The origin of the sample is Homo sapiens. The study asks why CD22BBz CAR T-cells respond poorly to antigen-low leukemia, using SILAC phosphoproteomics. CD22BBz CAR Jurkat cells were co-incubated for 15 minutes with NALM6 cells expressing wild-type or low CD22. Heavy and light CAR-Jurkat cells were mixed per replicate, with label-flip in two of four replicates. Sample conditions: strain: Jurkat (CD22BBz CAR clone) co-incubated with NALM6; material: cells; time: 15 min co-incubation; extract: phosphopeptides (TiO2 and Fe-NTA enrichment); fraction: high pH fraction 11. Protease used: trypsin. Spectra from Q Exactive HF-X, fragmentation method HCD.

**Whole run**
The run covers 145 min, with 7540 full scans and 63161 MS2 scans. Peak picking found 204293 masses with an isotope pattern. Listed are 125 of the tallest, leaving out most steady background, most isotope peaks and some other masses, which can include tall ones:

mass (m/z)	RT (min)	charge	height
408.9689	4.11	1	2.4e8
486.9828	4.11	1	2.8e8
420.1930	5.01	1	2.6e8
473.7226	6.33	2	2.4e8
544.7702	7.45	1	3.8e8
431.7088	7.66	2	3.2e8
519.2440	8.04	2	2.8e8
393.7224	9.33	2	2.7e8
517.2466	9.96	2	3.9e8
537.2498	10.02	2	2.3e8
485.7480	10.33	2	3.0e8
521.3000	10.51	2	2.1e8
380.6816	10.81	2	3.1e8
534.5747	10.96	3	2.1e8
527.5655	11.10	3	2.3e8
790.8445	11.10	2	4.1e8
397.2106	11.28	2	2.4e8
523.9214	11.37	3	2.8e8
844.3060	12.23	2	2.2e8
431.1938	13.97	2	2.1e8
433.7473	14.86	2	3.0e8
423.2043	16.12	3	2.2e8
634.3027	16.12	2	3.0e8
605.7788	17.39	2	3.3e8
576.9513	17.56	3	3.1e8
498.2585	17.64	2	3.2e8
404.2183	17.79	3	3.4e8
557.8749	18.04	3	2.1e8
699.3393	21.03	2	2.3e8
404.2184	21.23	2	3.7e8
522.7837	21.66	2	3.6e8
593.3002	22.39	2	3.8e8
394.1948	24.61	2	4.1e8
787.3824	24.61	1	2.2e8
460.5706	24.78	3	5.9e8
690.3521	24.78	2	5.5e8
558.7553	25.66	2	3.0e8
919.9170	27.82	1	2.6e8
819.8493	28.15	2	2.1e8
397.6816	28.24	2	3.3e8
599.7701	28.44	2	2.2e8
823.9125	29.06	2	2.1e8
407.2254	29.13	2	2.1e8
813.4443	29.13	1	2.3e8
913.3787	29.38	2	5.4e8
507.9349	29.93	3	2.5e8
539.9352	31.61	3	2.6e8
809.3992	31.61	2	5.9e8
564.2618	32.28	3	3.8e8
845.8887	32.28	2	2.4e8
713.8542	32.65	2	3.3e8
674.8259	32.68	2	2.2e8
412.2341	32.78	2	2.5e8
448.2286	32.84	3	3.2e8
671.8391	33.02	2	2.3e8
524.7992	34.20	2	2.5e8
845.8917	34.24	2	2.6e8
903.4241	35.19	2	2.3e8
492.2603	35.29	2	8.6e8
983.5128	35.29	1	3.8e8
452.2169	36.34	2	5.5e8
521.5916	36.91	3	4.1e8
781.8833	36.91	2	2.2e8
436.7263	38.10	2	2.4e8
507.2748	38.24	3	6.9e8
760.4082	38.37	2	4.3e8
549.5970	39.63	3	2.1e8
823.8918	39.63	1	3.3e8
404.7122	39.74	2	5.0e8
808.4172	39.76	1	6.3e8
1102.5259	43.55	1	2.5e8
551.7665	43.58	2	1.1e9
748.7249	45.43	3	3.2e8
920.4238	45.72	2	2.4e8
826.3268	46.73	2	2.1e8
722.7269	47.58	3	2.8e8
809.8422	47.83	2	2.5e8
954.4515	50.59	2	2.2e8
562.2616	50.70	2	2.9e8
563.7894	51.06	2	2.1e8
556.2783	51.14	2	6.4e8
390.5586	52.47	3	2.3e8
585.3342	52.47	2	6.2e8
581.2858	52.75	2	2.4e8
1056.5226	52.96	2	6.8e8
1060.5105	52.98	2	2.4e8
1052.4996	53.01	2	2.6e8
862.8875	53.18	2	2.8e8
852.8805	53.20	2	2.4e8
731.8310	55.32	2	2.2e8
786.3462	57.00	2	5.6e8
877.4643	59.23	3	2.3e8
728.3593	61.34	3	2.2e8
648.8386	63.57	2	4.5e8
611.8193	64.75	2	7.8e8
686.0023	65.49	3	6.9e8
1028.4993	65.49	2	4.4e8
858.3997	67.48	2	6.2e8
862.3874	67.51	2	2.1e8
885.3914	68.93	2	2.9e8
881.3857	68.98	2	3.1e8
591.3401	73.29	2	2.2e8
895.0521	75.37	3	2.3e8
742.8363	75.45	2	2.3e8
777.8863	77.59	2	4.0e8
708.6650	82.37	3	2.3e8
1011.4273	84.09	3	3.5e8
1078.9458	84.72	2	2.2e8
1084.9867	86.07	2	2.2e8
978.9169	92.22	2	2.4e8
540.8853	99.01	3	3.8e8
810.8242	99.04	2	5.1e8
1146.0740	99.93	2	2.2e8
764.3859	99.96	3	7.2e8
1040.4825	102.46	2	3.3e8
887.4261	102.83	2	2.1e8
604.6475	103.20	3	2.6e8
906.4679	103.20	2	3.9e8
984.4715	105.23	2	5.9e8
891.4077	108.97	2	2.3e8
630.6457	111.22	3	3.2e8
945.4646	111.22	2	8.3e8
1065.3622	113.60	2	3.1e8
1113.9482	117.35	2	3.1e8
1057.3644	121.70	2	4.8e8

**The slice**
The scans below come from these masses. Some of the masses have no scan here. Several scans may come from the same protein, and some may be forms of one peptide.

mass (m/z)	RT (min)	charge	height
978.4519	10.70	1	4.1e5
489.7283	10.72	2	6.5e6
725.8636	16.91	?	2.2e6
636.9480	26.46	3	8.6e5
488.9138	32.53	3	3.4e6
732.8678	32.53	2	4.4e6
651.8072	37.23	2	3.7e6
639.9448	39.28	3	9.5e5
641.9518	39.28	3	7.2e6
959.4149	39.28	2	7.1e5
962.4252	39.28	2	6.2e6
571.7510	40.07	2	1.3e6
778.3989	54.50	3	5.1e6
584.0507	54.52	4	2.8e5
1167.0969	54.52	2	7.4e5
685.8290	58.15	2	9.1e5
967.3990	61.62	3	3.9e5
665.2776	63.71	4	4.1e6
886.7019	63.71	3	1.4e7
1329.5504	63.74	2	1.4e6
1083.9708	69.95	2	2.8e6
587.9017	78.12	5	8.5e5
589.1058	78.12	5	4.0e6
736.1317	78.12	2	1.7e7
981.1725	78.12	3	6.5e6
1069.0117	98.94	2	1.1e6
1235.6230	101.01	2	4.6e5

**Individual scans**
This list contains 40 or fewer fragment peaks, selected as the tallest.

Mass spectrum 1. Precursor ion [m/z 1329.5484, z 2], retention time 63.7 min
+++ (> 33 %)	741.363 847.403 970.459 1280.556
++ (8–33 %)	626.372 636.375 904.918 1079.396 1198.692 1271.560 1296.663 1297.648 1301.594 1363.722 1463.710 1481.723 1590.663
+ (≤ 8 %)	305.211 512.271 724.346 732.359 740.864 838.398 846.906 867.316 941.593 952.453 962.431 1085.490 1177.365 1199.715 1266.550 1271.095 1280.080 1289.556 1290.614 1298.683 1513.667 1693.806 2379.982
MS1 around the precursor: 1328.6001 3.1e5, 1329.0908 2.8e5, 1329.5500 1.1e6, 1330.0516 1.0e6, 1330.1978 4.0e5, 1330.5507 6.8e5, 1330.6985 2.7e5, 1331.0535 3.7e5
Fragment ions:
internal-DPHR[Label:13C(6)]: 512.271
internal-PDPHR[Label:13C(6)]D: 724.346
y12-H2O^2: 732.359
y12^2: 741.363
y14-H2O^2: 838.398
y14^2: 847.403
b8-H3PO4: 867.316
y15^2: 904.918
y8-H2O: 952.453
y16^2: 962.431
y8: 970.459
b10-H3PO4: 1079.396
y9: 1085.490
b10: 1177.365
precursor-H3PO4^2: 1280.556
y12-H2O: 1463.710
y12: 1481.723
b14-H3PO4: 1590.663
y14: 1693.806
b21-H3PO4: 2379.982
Putative peptide: FTGS[Phospho]FDDDPDPHR[Label:13C(6)]DPYGEEVDR[Label:13C(6)]
Confidence: 0.60
Other contenders: FT[Phospho]GSFDDDPDPHR[Label:13C(6)]DPYGEEVDR[Label:13C(6)] [0.30]
Source protein: Protein transport protein Sec16A (SEC16A, O15027)

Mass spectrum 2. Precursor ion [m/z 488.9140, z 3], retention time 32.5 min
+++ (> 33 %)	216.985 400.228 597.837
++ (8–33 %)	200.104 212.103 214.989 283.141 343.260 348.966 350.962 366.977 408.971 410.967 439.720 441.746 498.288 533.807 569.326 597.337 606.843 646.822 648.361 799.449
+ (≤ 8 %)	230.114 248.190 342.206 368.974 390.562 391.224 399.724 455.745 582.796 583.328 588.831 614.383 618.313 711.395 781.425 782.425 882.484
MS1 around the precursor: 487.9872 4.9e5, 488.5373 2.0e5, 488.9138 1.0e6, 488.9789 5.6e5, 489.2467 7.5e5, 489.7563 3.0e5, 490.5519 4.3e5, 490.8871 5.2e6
Fragment ions:
internal-GAA: 200.104
b3-H2O: 212.103
b3: 230.114
b4-H2O: 283.141
y2: 343.260
y6-H2O^2: 391.224
y6^2: 400.228
y7-H3PO4^2: 441.746
y8-H3PO4^2: 498.288
y9-H3PO4^2: 533.807
y10-H3PO4^2: 569.326
y9^2: 582.796
y11-H3PO4^2: 597.837
y10^2: 618.313
y11^2: 646.822
y12-H3PO4^2: 648.361
y6-NH3: 782.425
y6: 799.449
y7-H3PO4: 882.484
Putative peptide: ATGAALT[Phospho]PTEER[Label:13C(6)]R[Label:13C(6)]
Confidence: 0.99
Other contenders: none found
Source protein: Unconventional myosin-IXb (MYO9B, Q13459)

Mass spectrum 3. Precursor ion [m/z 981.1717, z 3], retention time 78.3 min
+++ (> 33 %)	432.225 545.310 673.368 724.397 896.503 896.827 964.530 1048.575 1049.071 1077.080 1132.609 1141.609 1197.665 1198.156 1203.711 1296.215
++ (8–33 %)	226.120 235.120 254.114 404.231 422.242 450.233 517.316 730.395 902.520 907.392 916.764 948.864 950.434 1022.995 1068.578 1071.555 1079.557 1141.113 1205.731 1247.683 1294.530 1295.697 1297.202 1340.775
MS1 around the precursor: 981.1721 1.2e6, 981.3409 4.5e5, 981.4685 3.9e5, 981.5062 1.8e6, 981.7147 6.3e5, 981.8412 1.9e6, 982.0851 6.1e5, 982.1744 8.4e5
Fragment ions:
internal-GPA: 226.120
internal-HP: 235.120
b3-H3PO4: 254.114
b5-H3PO4: 450.233
y6: 724.397
y26^3: 896.503
y18^2: 964.530
y20^2: 1048.575
y20^2 13C: 1049.071
y21-NH3^2: 1068.578
y21^2: 1077.080
y22-NH3^2: 1132.609
y22^2: 1141.113
b13-H3PO4: 1141.609
y23^2: 1197.665
y11: 1203.711
y25^2: 1295.697
y12: 1340.775
Putative peptide: SS[Phospho]PPVLQGPAPAGFSQHPGLLVPHTHAR[Label:13C(6)]
Confidence: 0.65
Other contenders: S[Phospho]SPPVLQGPAPAGFSQHPGLLVPHTHAR[Label:13C(6)] [0.20]
Source protein: Protein transport protein Sec16A (SEC16A, O15027)

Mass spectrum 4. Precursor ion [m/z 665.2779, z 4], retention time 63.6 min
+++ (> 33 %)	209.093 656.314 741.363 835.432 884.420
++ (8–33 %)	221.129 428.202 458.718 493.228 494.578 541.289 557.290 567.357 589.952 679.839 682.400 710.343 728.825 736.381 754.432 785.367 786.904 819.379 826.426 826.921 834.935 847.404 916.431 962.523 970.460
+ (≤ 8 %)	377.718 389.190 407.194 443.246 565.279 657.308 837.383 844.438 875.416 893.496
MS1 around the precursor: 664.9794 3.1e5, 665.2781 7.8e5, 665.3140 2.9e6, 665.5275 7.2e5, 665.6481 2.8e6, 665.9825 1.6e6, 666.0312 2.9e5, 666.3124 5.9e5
Fragment ions:
a2: 221.129
y7-H2O^2: 428.202
y12^3: 494.578
y6: 710.343
y12^2: 741.363
y14^2: 847.404
y8: 970.460
Putative peptide: FTGS[Phospho]FDDDPDPHR[Label:13C(6)]DPYGEEVDR[Label:13C(6)]
Confidence: 0.35
Other contenders: FT[Phospho]GSFDDDPDPHR[Label:13C(6)]DPYGEEVDR[Label:13C(6)] [0.20]; something else [0.45]
Source protein: Protein transport protein Sec16A (SEC16A, O15027), if the peptide is right

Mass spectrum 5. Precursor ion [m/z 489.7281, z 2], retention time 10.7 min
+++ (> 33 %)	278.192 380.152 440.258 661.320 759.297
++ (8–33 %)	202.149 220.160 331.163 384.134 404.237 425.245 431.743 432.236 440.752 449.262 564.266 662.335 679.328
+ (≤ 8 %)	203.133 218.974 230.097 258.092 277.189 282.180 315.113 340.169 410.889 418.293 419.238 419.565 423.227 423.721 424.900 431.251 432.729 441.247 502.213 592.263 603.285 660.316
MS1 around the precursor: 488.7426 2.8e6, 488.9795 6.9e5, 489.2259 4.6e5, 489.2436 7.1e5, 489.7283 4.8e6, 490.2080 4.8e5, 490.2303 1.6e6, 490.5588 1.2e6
Fragment ions:
b2-H2O: 202.149
b2-NH3: 203.133
b2: 220.160
internal-PC[Carbamidomethyl]-CO: 230.097
internal-PC[Carbamidomethyl]: 258.092
y2: 278.192
internal-PC[Carbamidomethyl]G: 315.113
y6-H3PO4^2: 331.163
y6^2: 380.152
y4-H3PO4: 404.237
y4: 502.213
y5-H3PO4: 564.266
b6-H3PO4: 603.285
y6-H3PO4: 661.320
y6: 759.297
Putative peptide: SK[Label:2H(4)]PC[Carbamidomethyl]GS[Phospho]PR[Label:13C(6)]
Confidence: 0.99
Other contenders: none found
Source protein: Unconventional myosin-IXb (MYO9B, Q13459)

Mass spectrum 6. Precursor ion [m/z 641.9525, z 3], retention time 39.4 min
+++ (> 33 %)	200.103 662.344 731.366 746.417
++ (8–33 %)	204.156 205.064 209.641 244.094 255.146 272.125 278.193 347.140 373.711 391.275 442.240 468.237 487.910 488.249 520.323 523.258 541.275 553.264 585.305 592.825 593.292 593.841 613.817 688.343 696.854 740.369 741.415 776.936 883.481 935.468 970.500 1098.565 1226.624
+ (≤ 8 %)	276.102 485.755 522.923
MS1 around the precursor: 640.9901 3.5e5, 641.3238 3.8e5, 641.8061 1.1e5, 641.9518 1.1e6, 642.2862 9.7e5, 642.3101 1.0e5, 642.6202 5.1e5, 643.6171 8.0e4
Fragment ions:
b3: 200.103
internal-GM[Oxidation]: 205.064
internal-AGM[Oxidation]: 276.102
y2: 278.193
b4: 347.140
y6^2: 373.711
y3: 391.275
y7^2: 442.240
y8^2: 485.755
y4: 520.323
y9-NH3^2: 541.275
y10^2: 585.305
y11^2: 613.817
y12^2: 662.344
y13-H3PO4^2: 696.854
y14-H3PO4^2: 740.369
y6: 746.417
y7: 883.481
y8: 970.500
y9: 1098.565
y11: 1226.624
Putative peptide: AAGM[Oxidation]SS[Phospho]PGAQSHPEELPR[Label:13C(6)]
Confidence: 0.98
Other contenders: none found
Source protein: Unconventional myosin-IXb (MYO9B, Q13459)

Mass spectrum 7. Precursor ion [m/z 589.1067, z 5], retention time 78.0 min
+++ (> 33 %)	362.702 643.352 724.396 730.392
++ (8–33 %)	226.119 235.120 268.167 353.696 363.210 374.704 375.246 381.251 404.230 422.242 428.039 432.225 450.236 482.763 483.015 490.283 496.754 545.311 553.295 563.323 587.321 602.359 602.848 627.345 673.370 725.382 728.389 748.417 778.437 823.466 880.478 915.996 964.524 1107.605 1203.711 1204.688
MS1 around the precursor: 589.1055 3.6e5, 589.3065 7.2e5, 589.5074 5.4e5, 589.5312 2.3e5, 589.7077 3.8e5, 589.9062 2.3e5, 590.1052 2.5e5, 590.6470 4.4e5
Fragment ions:
internal-GPA: 226.119
internal-HP: 235.120
internal-PGL: 268.167
y6-H2O^2: 353.696
y6^2: 362.702
internal-PGLL: 381.251
b5-H3PO4: 450.236
y4: 490.283
b6-H3PO4: 563.323
y16^3: 587.321
y11^2: 602.359
y5: 627.345
y18^3: 643.352
y6: 724.396
y14^2: 778.437
y7: 823.466
y16^2: 880.478
y17^2: 915.996
y18^2: 964.524
y11: 1203.711
Putative peptide: SS[Phospho]PPVLQGPAPAGFSQHPGLLVPHTHAR[Label:13C(6)]
Confidence: 0.70
Other contenders: S[Phospho]SPPVLQGPAPAGFSQHPGLLVPHTHAR[Label:13C(6)] [0.20]
Source protein: Protein transport protein Sec16A (SEC16A, O15027)

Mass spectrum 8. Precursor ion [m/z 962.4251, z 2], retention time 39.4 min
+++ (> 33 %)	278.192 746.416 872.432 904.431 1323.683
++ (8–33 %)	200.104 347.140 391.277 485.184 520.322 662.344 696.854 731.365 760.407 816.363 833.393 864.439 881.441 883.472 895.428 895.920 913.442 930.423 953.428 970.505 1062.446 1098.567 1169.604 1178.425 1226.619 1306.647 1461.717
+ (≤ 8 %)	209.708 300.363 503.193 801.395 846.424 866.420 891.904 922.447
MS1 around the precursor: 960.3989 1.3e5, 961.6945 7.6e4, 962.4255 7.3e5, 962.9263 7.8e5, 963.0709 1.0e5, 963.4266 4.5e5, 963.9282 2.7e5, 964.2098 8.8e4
The same neutral mass as scan 6, in a different charge state and at about the same time. Recurring here: scan 6's y3, y4, y6, y7, y8, y9, y11 and y12^2.
Fragment ions:
b3: 200.104
y2: 278.192
b4: 347.140
y3: 391.277
b6-H3PO4: 503.193
y4: 520.322
y12^2: 662.344
y13-H3PO4^2: 696.854
y6: 746.416
y7: 883.472
precursor-H3PO4^2: 913.442
precursor-CH4SO^2: 930.423
precursor-H2O^2: 953.428
y8: 970.505
y9: 1098.567
y10: 1169.604
b12: 1178.425
y11: 1226.619
y12-NH3: 1306.647
y12: 1323.683
Putative peptide: AAGM[Oxidation]SS[Phospho]PGAQSHPEELPR[Label:13C(6)]
Confidence: 0.98
Other contenders: none found
Source protein: Unconventional myosin-IXb (MYO9B, Q13459)

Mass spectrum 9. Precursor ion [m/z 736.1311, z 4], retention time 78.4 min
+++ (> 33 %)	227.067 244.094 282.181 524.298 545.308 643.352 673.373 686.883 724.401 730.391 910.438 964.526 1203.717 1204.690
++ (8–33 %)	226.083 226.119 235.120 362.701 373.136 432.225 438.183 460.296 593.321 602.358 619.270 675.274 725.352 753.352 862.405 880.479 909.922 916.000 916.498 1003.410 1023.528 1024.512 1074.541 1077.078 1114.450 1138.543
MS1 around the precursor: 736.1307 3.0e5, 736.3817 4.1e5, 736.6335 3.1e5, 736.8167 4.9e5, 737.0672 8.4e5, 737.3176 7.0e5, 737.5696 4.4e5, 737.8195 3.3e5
Fragment ions:
internal-GPA: 226.119
y6^2: 362.701
y11^2: 602.358
y18^3: 643.352
y6: 724.401
y16^2: 880.479
b18-NH3^2: 909.922
y17^2: 916.000
b10-H3PO4: 916.498
y18^2: 964.526
y21^2: 1077.078
y11: 1203.717
Putative peptide: SS[Phospho]PPVLQGPAPAGFSQHPGLLVPHTHAR[Label:13C(6)]
Confidence: 0.45
Other contenders: S[Phospho]SPPVLQGPAPAGFSQHPGLLVPHTHAR[Label:13C(6)] [0.10]; something else [0.45]
Source protein: Protein transport protein Sec16A (SEC16A, O15027), if the peptide is right

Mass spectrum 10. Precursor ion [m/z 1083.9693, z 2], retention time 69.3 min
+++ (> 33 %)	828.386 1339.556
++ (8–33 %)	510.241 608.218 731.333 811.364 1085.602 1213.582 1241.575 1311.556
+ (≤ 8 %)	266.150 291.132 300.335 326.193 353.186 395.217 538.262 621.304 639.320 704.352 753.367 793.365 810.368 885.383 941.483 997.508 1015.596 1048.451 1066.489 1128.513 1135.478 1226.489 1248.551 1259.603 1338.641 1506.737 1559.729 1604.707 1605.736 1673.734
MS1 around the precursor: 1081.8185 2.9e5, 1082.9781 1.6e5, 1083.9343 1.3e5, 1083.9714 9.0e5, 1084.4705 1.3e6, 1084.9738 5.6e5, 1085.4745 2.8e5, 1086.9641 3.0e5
Fragment ions:
internal-PPA: 266.150
y3: 291.132
b2: 326.193
internal-PPAS: 353.186
b3-H3PO4: 395.217
b4-H3PO4: 510.241
internal-PPASGQ: 538.262
b4: 608.218
b10-H3PO4^2: 621.304
b6-H3PO4: 704.352
y8: 731.333
y9-H2O: 810.368
y9-NH3: 811.364
y9: 828.386
b7-H2O: 885.383
y10: 941.483
b8-H2O: 1048.451
b9-H3PO4: 1128.513
b9: 1226.489
b10-H3PO4: 1241.575
a10: 1311.556
b11-H3PO4: 1338.641
b10: 1339.556
b13-H3PO4: 1506.737
y15: 1559.729
b13: 1604.707
b14-H2O: 1673.734
Putative peptide: R[Label:13C(6)]YS[Phospho]DPPTYC[Carbamidomethyl]LPPASGQTNG
Confidence: 0.99
Other contenders: none found
Source protein: Unconventional myosin-IXb (MYO9B, Q13459)

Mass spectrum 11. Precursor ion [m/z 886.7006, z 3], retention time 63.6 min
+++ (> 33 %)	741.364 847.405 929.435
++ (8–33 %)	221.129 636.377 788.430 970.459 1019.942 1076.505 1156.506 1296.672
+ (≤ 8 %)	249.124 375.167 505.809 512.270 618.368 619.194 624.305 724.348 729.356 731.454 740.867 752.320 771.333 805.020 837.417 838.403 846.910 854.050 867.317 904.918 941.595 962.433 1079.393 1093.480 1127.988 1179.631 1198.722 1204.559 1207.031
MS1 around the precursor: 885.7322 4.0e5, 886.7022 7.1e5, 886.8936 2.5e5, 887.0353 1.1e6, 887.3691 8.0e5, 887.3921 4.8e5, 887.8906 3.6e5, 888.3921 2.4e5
Fragment ions:
a2: 221.129
b2: 249.124
b4-H3PO4: 375.167
internal-DPHR[Label:13C(6)]: 512.270
y10^2: 624.305
internal-PDPHR[Label:13C(6)]D: 724.348
y12^2: 741.364
y14-H2O^2: 838.403
y14^2: 847.405
precursor-H3PO4^3: 854.050
b8-H3PO4: 867.317
y15^2: 904.918
y16^2: 962.433
y8: 970.459
y17^2: 1019.942
b10-H3PO4: 1079.393
y18^2: 1093.480
y19-H3PO4^2: 1127.988
y20-H3PO4^2: 1156.506
y21-H3PO4^2: 1207.031
Putative peptide: FTGS[Phospho]FDDDPDPHR[Label:13C(6)]DPYGEEVDR[Label:13C(6)]
Confidence: 0.99
Other contenders: none found
Source protein: Protein transport protein Sec16A (SEC16A, O15027)

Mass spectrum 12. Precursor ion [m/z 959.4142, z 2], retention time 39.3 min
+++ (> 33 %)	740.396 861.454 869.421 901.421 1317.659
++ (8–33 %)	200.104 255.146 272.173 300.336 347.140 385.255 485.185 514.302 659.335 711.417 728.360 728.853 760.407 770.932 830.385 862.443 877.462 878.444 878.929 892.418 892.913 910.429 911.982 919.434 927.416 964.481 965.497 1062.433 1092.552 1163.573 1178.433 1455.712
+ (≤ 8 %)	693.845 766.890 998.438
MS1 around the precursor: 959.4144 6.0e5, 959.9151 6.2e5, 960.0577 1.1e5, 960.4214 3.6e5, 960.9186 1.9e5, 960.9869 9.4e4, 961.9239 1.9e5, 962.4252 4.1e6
Relative to scan 8, this peptide measures about 6.02 Da lighter. Shared peaks include that scan's b3, b4 and b12. Shifted by that mass: scan 8's y2 to 272.173, y3 to 385.255, y4 to 514.302, y6 to 740.396, y7 to 877.462.
Fragment ions:
b3: 200.104
y2-NH3: 255.146
y2: 272.173
b4: 347.140
y3: 385.255
y4: 514.302
y12^2: 659.335
y13-H3PO4^2: 693.845
y6: 740.396
y7: 877.462
precursor-H3PO4^2: 910.429
precursor-CH4SO^2: 927.416
y8: 964.481
y9: 1092.552
y10: 1163.573
b12: 1178.433
y12: 1317.659
Putative peptide: AAGM[Oxidation]SS[Phospho]PGAQSHPEELPR
Confidence: 0.98
Other contenders: none found
Source protein: Unconventional myosin-IXb (MYO9B, Q13459)

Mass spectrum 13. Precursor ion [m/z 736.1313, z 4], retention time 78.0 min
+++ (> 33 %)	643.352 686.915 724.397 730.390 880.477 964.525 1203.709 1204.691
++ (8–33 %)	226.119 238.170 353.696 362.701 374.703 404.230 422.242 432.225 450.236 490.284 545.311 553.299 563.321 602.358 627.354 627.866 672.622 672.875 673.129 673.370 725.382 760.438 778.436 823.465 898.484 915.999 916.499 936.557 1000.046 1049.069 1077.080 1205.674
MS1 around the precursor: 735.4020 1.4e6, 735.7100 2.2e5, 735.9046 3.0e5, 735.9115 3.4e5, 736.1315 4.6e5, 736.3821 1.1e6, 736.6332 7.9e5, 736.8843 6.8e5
Fragment ions:
internal-GPA: 226.119
y6-H2O^2: 353.696
y6^2: 362.701
b5-H3PO4: 450.236
y4: 490.284
b6-H3PO4: 563.321
y11^2: 602.358
y18^3: 643.352
y26^4: 672.622
y26^4 13C: 672.875
y26^4 13C2: 673.129
y6: 724.397
y14^2: 778.436
y7: 823.465
y16^2: 880.477
y17^2: 915.999
b10-H3PO4: 916.499
y8: 936.557
y18^2: 964.525
y19^2: 1000.046
y21^2: 1077.080
y11: 1203.709
Putative peptide: SS[Phospho]PPVLQGPAPAGFSQHPGLLVPHTHAR[Label:13C(6)]
Confidence: 0.70
Other contenders: S[Phospho]SPPVLQGPAPAGFSQHPGLLVPHTHAR[Label:13C(6)] [0.20]
Source protein: Protein transport protein Sec16A (SEC16A, O15027)

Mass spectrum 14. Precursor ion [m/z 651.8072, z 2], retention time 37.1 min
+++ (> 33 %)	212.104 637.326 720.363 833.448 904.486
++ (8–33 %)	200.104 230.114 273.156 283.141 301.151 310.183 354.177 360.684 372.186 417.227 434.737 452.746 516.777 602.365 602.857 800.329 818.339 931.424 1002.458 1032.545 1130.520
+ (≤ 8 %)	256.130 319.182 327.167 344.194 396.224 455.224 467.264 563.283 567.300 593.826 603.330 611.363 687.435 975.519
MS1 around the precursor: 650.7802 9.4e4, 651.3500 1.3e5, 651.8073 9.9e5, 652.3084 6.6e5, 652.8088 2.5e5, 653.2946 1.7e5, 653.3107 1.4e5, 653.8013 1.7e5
Fragment ions:
internal-GAA: 200.104
b3-H2O: 212.104
b3: 230.114
a4: 273.156
b4-H2O: 283.141
b4: 301.151
y2: 310.183
a5: 344.194
b5-H2O: 354.177
y6-H3PO4^2: 360.684
b5: 372.186
y7-H3PO4^2: 417.227
y8-H3PO4^2: 452.746
b6-H2O: 467.264
y10-H3PO4^2: 516.777
y11-H3PO4^2: 567.300
y5: 637.326
y6-H3PO4: 720.363
y6-H2O: 800.329
y6: 818.339
y7-H3PO4: 833.448
y8-H3PO4: 904.486
y7: 931.424
y9-H3PO4: 975.519
y8: 1002.458
y10-H3PO4: 1032.545
y10: 1130.520
Putative peptide: ATGAALT[Phospho]PTEER[Label:13C(6)]
Confidence: 0.99
Other contenders: none found
Source protein: Unconventional myosin-IXb (MYO9B, Q13459)

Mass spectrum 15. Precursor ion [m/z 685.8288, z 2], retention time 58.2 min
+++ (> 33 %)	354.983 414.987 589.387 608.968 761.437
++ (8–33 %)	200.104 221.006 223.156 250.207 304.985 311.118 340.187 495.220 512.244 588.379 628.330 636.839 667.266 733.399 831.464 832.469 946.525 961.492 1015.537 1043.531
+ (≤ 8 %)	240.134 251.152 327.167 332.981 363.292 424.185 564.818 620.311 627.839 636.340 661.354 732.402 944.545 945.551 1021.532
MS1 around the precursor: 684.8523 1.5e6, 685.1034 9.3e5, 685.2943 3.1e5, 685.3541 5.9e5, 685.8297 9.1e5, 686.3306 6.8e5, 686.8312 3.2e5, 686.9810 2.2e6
Fragment ions:
b3-H2O: 240.134
y2: 250.207
b4-H3PO4: 327.167
internal-PEI: 340.187
y3: 363.292
b6-H3PO4: 512.244
y11-H3PO4^2: 564.818
y5: 589.387
precursor-H3PO4^2: 636.839
y7: 761.437
y8: 832.469
y9: 946.525
y10-H3PO4: 1015.537
Putative peptide: GSLS[Phospho]NAGDPEIVK[Label:2H(4)]
Confidence: 0.90
Other contenders: GS[Phospho]LSNAGDPEIVK[Label:2H(4)] [0.05]
Source protein: Nardilysin (NRDC, O43847)

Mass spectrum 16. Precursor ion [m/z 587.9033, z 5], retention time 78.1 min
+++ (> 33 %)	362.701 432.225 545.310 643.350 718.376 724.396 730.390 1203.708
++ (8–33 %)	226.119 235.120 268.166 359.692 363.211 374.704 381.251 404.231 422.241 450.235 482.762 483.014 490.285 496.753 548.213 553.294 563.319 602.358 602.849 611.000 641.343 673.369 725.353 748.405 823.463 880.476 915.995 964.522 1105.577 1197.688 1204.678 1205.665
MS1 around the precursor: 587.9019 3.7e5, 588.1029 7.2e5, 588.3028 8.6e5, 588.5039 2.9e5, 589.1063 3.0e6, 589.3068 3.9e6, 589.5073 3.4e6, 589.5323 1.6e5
Fragment ions:
y6^2: 359.692
b5-H3PO4: 450.235
b5: 548.213
b6-H3PO4: 563.319
y18^3: 641.343
y6: 718.376
b8-H3PO4: 748.405
y11: 1197.688
Putative peptide: SS[Phospho]PPVLQGPAPAGFSQHPGLLVPHTHAR
Confidence: 0.40
Other contenders: S[Phospho]SPPVLQGPAPAGFSQHPGLLVPHTHAR [0.20]; something else [0.40]
Source protein: Protein transport protein Sec16A (SEC16A, O15027), if the peptide is right

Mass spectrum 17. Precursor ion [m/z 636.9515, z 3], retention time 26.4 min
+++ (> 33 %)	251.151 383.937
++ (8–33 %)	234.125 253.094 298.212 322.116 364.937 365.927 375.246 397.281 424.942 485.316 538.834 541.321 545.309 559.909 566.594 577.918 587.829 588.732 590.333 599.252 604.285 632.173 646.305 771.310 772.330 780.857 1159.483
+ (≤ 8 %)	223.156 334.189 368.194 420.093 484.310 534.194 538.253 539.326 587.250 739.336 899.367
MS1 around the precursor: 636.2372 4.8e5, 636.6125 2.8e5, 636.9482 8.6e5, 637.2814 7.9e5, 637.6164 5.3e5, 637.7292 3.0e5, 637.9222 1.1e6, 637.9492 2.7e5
Fragment ions:
a2: 223.156
b2: 251.151
b3-H3PO4: 334.189
y3: 368.194
y14^3: 599.252
precursor-H3PO4^3: 604.285
y10^2: 646.305
y12^2: 739.336
y6: 771.310
y13-H3PO4^2: 780.857
y7: 899.367
y9: 1159.483
Putative peptide: IHT[Phospho]GEK[Label:2H(4)]PYQC[Carbamidomethyl]NEC[Carbamidomethyl]GK[Label:2H(4)]
Confidence: 0.80
Other contenders: LHT[Phospho]GEK[Label:2H(4)]PYQC[Carbamidomethyl]NEC[Carbamidomethyl]GK[Label:2H(4)] [0.10]
Source protein: Zinc finger protein with KRAB and SCAN domains 8 (ZKSCAN8, Q15776) (or a close relative)

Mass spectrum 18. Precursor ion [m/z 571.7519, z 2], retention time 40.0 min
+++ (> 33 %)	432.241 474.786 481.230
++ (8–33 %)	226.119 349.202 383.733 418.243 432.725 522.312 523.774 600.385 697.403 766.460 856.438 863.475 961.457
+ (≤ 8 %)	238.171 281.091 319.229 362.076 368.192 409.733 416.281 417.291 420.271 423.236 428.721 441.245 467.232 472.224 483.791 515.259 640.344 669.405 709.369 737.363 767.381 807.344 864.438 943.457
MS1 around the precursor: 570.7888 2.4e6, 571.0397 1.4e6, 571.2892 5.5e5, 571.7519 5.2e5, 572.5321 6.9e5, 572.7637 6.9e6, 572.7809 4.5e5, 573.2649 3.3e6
Fragment ions:
y2: 238.171
y3-H2O: 319.229
y8-H3PO4^2: 428.721
y6: 640.344
y7-H3PO4: 709.369
y7: 807.344
y8-H3PO4: 856.438
y9-H3PO4: 943.457
Putative peptide: TSFS[Phospho]TSDVSK[Label:2H(4)]
Confidence: 0.85
Other contenders: something else [0.15]
Source protein: Unconventional myosin-IXb (MYO9B, Q13459)

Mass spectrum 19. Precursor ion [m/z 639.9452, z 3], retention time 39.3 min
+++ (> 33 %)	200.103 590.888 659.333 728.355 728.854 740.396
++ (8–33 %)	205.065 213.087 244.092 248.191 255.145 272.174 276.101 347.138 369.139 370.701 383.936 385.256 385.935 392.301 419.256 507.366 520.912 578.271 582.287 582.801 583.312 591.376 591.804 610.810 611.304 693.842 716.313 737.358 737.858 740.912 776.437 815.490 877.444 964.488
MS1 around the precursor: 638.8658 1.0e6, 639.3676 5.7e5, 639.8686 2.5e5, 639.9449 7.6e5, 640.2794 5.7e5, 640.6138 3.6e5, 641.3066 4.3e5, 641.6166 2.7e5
Same neutral mass as scan 12, at another charge and at about the same time. Shared peaks include scan 12's b3, b4, y2, y3, y6, y7, y8 and y12^2.
Fragment ions:
b3: 200.103
internal-GM[Oxidation]: 205.065
y2-NH3: 255.145
y2: 272.174
internal-AGM[Oxidation]: 276.101
b4: 347.138
y6^2: 370.701
y3: 385.256
internal-PGAQSH: 578.271
y10^2: 582.287
y11^2: 610.810
y12^2: 659.333
y13-H3PO4^2: 693.842
y14-H3PO4^2: 737.358
y14-H3PO4^2 13C: 737.858
y6: 740.396
y7: 877.444
y8: 964.488
Putative peptide: AAGM[Oxidation]SS[Phospho]PGAQSHPEELPR
Confidence: 0.98
Other contenders: none found
Source protein: Unconventional myosin-IXb (MYO9B, Q13459)

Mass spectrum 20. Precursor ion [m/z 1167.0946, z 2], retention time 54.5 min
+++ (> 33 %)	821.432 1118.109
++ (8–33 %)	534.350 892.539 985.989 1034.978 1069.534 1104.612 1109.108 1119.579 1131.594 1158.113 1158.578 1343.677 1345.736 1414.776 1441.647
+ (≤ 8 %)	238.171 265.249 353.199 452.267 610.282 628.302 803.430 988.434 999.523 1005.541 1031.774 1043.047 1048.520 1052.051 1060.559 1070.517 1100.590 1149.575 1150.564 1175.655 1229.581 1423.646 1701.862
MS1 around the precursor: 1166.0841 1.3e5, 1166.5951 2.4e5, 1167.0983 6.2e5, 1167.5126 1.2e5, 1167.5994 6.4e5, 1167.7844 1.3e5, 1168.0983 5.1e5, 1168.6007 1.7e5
Fragment ions:
y2: 238.171
b2: 265.249
y3: 353.199
y4: 452.267
b5: 534.350
y8-H2O: 803.430
y8: 821.432
b9: 892.539
y21-H3PO4^2: 985.989
y9: 988.434
b21-H3PO4^2: 999.523
y21^2: 1034.978
b22-H3PO4^2: 1043.047
b21^2: 1048.520
y22-H3PO4^2: 1052.051
y11-H3PO4: 1060.559
b11: 1104.612
precursor-H3PO4^2: 1118.109
y12-H3PO4: 1131.594
precursor-NH3^2: 1158.578
b12: 1175.655
y12: 1229.581
y14-H3PO4: 1343.677
b15-H3PO4: 1414.776
y14-H2O: 1423.646
y14: 1441.647
y18-H3PO4: 1701.862
Putative peptide: K[Label:2H(4)]K[Label:2H(4)]PGDASSLPDAGLS[Phospho]PGSQVDSK[Label:2H(4)]
Confidence: 0.99
Other contenders: none found
Source protein: Unconventional myosin-IXb (MYO9B, Q13459)

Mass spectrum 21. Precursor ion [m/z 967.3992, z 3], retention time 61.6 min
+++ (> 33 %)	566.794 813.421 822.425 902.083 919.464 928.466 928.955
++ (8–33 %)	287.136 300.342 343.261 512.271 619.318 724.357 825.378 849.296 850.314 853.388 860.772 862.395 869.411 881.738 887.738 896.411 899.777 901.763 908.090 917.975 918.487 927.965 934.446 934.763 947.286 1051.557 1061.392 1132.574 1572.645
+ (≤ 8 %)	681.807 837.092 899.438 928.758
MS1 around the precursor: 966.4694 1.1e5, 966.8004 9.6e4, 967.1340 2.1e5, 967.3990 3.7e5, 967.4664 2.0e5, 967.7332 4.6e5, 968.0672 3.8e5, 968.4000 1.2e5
Fragment ions:
y2: 343.261
internal-DPHR[Label:13C(6)]: 512.271
y9^2: 566.794
y13-H2O^2: 813.421
y13^2: 822.425
y15-H2O^2: 919.464
y15^2: 928.466
b8-H3PO4: 947.286
y9: 1132.574
Putative peptide: FT[Phospho]GS[Phospho]FDDDPDPHR[Label:13C(6)]DPYGEEVDR[Label:13C(6)]R[Label:13C(6)]
Confidence: 0.60
Other contenders: something else [0.40]
Source protein: Protein transport protein Sec16A (SEC16A, O15027), if the peptide is right

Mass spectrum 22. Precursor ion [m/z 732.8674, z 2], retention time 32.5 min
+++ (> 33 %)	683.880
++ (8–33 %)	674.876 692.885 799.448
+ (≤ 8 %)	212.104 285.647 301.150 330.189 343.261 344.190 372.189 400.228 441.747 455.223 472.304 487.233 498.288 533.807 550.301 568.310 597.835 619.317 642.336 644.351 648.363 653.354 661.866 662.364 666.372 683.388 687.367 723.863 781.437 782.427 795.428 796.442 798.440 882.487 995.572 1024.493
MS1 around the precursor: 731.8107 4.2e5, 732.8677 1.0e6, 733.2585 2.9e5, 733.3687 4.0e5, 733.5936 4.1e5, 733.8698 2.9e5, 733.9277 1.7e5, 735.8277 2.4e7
The same neutral mass as scan 2, in a different charge state and at about the same time. Shared peaks include that scan's y2, y6 and y6^2.
Fragment ions:
b3-H2O: 212.104
b4: 301.150
y2: 343.261
b5: 372.189
y6^2: 400.228
y7-H3PO4^2: 441.747
y3: 472.304
y8-H3PO4^2: 498.288
y9-H3PO4^2: 533.807
b7-H3PO4: 568.310
y11-H3PO4^2: 597.835
internal-PTEER[Label:13C(6)]: 619.317
y12-H3PO4^2: 648.363
precursor-H3PO4^2: 683.880
precursor-H2O^2: 723.863
y6-H2O: 781.437
y6-NH3: 782.427
y6: 799.448
y7-H3PO4: 882.487
y8-H3PO4: 995.572
b11-H3PO4: 1024.493
Putative peptide: ATGAALT[Phospho]PTEER[Label:13C(6)]R[Label:13C(6)]
Confidence: 0.99
Other contenders: none found
Source protein: Unconventional myosin-IXb (MYO9B, Q13459)

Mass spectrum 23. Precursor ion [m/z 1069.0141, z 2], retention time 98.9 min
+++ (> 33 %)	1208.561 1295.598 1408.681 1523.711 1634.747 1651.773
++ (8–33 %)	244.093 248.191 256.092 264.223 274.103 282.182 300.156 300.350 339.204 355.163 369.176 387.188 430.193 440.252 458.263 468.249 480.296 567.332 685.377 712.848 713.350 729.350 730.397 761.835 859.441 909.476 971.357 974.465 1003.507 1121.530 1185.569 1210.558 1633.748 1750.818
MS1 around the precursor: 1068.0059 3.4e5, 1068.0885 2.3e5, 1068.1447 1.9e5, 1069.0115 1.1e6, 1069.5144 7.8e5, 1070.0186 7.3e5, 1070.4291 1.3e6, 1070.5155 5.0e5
Fragment ions:
internal-QD: 244.093
internal-GES-H2O: 256.092
y2: 264.223
internal-GES: 274.103
b3: 300.156
b4-H2O: 369.176
b4: 387.188
internal-SVQD: 430.193
b5-H2O: 468.249
y4: 480.296
y5: 567.332
b7: 729.350
y6: 730.397
y7: 859.441
y8: 974.465
y9: 1121.530
y10: 1208.561
y11: 1295.598
y12: 1408.681
y13: 1523.711
y14-H2O: 1633.748
y14-NH3: 1634.747
y14: 1651.773
y15: 1750.818
Putative peptide: LGESVQDLSSFDEYSSELK[Label:2H(4)]
Confidence: 0.99
Other contenders: none found
Source protein: V-type proton ATPase subunit H (ATP6V1H, Q9UI12)

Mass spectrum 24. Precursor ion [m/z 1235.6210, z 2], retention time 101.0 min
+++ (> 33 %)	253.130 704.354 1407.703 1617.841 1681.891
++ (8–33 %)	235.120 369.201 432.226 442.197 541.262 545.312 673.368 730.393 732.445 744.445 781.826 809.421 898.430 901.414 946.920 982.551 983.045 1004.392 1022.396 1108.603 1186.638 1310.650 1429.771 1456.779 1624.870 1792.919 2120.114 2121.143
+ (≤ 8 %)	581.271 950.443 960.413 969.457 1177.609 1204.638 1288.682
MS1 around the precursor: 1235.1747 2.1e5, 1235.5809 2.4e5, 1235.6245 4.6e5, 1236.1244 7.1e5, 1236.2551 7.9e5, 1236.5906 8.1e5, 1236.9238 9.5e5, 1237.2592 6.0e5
Fragment ions:
y2-H2O: 235.120
y2: 253.130
y7: 732.445
y22^2: 1108.603
precursor-H3PO4^2: 1186.638
y12: 1288.682
y14: 1456.779
y16: 1624.870
y17: 1681.891
y18-NH3: 1792.919
b22-H3PO4: 2120.114
Putative peptide: S[Phospho]SPPVLQGPAPAGFSQHPGLLVPH
Confidence: 0.55
Other contenders: SS[Phospho]PPVLQGPAPAGFSQHPGLLVPH [0.35]
Source protein: Protein transport protein Sec16A (SEC16A, O15027)

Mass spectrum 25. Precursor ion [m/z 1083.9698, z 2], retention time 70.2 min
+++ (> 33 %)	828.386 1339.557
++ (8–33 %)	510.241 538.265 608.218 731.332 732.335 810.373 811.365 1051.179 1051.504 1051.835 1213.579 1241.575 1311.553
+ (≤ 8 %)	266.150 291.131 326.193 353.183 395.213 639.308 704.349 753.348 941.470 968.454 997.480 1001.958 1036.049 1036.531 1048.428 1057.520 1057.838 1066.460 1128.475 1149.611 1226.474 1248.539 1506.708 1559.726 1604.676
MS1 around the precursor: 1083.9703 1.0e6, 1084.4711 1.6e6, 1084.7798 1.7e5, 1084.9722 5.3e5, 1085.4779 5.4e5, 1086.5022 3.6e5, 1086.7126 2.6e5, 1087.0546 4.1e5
The same precursor as scan 10. Shared peaks include scan 10's b9, b10, b13, y3, y8, y9, y10 and y15.
Fragment ions:
internal-PPA: 266.150
y3: 291.131
b2: 326.193
internal-PPAS: 353.183
b3-H3PO4: 395.213
b4-H3PO4: 510.241
internal-PPASGQ: 538.265
b4: 608.218
b6-H3PO4: 704.349
y8: 731.332
internal-PPTYC[Carbamidomethyl]L: 732.335
y9-H2O: 810.373
y9-NH3: 811.365
y9: 828.386
y10: 941.470
b8-H3PO4: 968.454
b8-H2O: 1048.428
b9-H3PO4: 1128.475
b9: 1226.474
b10-H3PO4: 1241.575
a10: 1311.553
b10: 1339.557
b13-H3PO4: 1506.708
y15: 1559.726
b13: 1604.676
Putative peptide: R[Label:13C(6)]YS[Phospho]DPPTYC[Carbamidomethyl]LPPASGQTNG
Confidence: 0.99
Other contenders: none found
Source protein: Unconventional myosin-IXb (MYO9B, Q13459)

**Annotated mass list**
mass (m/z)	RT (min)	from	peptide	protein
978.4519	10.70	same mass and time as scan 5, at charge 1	SK[Label:2H(4)]PC[Carbamidomethyl]GS[Phospho]PR[Label:13C(6)]	MYO9B
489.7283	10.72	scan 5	SK[Label:2H(4)]PC[Carbamidomethyl]GS[Phospho]PR[Label:13C(6)]	MYO9B
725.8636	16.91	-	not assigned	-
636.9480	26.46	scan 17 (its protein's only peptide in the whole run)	IHT[Phospho]GEK[Label:2H(4)]PYQC[Carbamidomethyl]NEC[Carbamidomethyl]GK[Label:2H(4)] (I or L uncertain)	ZKSCAN8 (or a close relative) (rests on one peptide)
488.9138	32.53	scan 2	ATGAALT[Phospho]PTEER[Label:13C(6)]R[Label:13C(6)]	MYO9B
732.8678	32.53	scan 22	ATGAALT[Phospho]PTEER[Label:13C(6)]R[Label:13C(6)]	MYO9B
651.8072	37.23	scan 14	ATGAALT[Phospho]PTEER[Label:13C(6)]	MYO9B
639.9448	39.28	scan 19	AAGM[Oxidation]SS[Phospho]PGAQSHPEELPR	MYO9B
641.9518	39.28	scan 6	AAGM[Oxidation]SS[Phospho]PGAQSHPEELPR[Label:13C(6)]	MYO9B
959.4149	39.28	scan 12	AAGM[Oxidation]SS[Phospho]PGAQSHPEELPR	MYO9B
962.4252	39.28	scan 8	AAGM[Oxidation]SS[Phospho]PGAQSHPEELPR[Label:13C(6)]	MYO9B
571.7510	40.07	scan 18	TSFS[Phospho]TSDVSK[Label:2H(4)]	MYO9B
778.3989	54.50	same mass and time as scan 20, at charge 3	K[Label:2H(4)]K[Label:2H(4)]PGDASSLPDAGLS[Phospho]PGSQVDSK[Label:2H(4)]	MYO9B
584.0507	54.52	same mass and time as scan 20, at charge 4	K[Label:2H(4)]K[Label:2H(4)]PGDASSLPDAGLS[Phospho]PGSQVDSK[Label:2H(4)]	MYO9B
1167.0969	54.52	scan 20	K[Label:2H(4)]K[Label:2H(4)]PGDASSLPDAGLS[Phospho]PGSQVDSK[Label:2H(4)]	MYO9B
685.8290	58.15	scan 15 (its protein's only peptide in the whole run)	GSLS[Phospho]NAGDPEIVK[Label:2H(4)] (site uncertain)	NRDC (rests on one peptide)
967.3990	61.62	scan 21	FT[Phospho]GS[Phospho]FDDDPDPHR[Label:13C(6)]DPYGEEVDR[Label:13C(6)]R[Label:13C(6)] (uncertain)	SEC16A, if the peptide is right
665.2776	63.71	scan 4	FTGS[Phospho]FDDDPDPHR[Label:13C(6)]DPYGEEVDR[Label:13C(6)] (only a guess)	SEC16A, if the peptide is right
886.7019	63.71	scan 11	FTGS[Phospho]FDDDPDPHR[Label:13C(6)]DPYGEEVDR[Label:13C(6)]	SEC16A
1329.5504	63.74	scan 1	FTGS[Phospho]FDDDPDPHR[Label:13C(6)]DPYGEEVDR[Label:13C(6)] (site uncertain)	SEC16A
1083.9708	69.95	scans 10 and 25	R[Label:13C(6)]YS[Phospho]DPPTYC[Carbamidomethyl]LPPASGQTNG	MYO9B
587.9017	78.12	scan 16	SS[Phospho]PPVLQGPAPAGFSQHPGLLVPHTHAR (only a guess)	SEC16A, if the peptide is right
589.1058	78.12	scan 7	SS[Phospho]PPVLQGPAPAGFSQHPGLLVPHTHAR[Label:13C(6)] (site uncertain)	SEC16A
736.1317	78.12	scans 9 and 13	SS[Phospho]PPVLQGPAPAGFSQHPGLLVPHTHAR[Label:13C(6)] (site uncertain)	SEC16A
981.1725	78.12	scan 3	SS[Phospho]PPVLQGPAPAGFSQHPGLLVPHTHAR[Label:13C(6)] (site uncertain)	SEC16A
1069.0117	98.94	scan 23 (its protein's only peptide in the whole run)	LGESVQDLSSFDEYSSELK[Label:2H(4)]	ATP6V1H (rests on one peptide)
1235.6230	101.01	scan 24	S[Phospho]SPPVLQGPAPAGFSQHPGLLVPH (site uncertain)	SEC16A

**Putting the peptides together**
- Scans 1, 3, 7, 11, 13 and 24: 3 peptides of Protein transport protein Sec16A (SEC16A, O15027). These scans cover residues 73-100 and 1324-1345 of its 2357 residues. Scans 4, 9, 16 and 21 may belong here too.
- Scans 2, 5, 6, 8, 10, 12, 14, 18, 19, 20, 22 and 25: 7 peptides of Unconventional myosin-IXb (MYO9B, Q13459). These scans cover residues 712-729, 1276-1283, 1340-1362, 1391-1413 and 2139-2157 of its 2157 residues.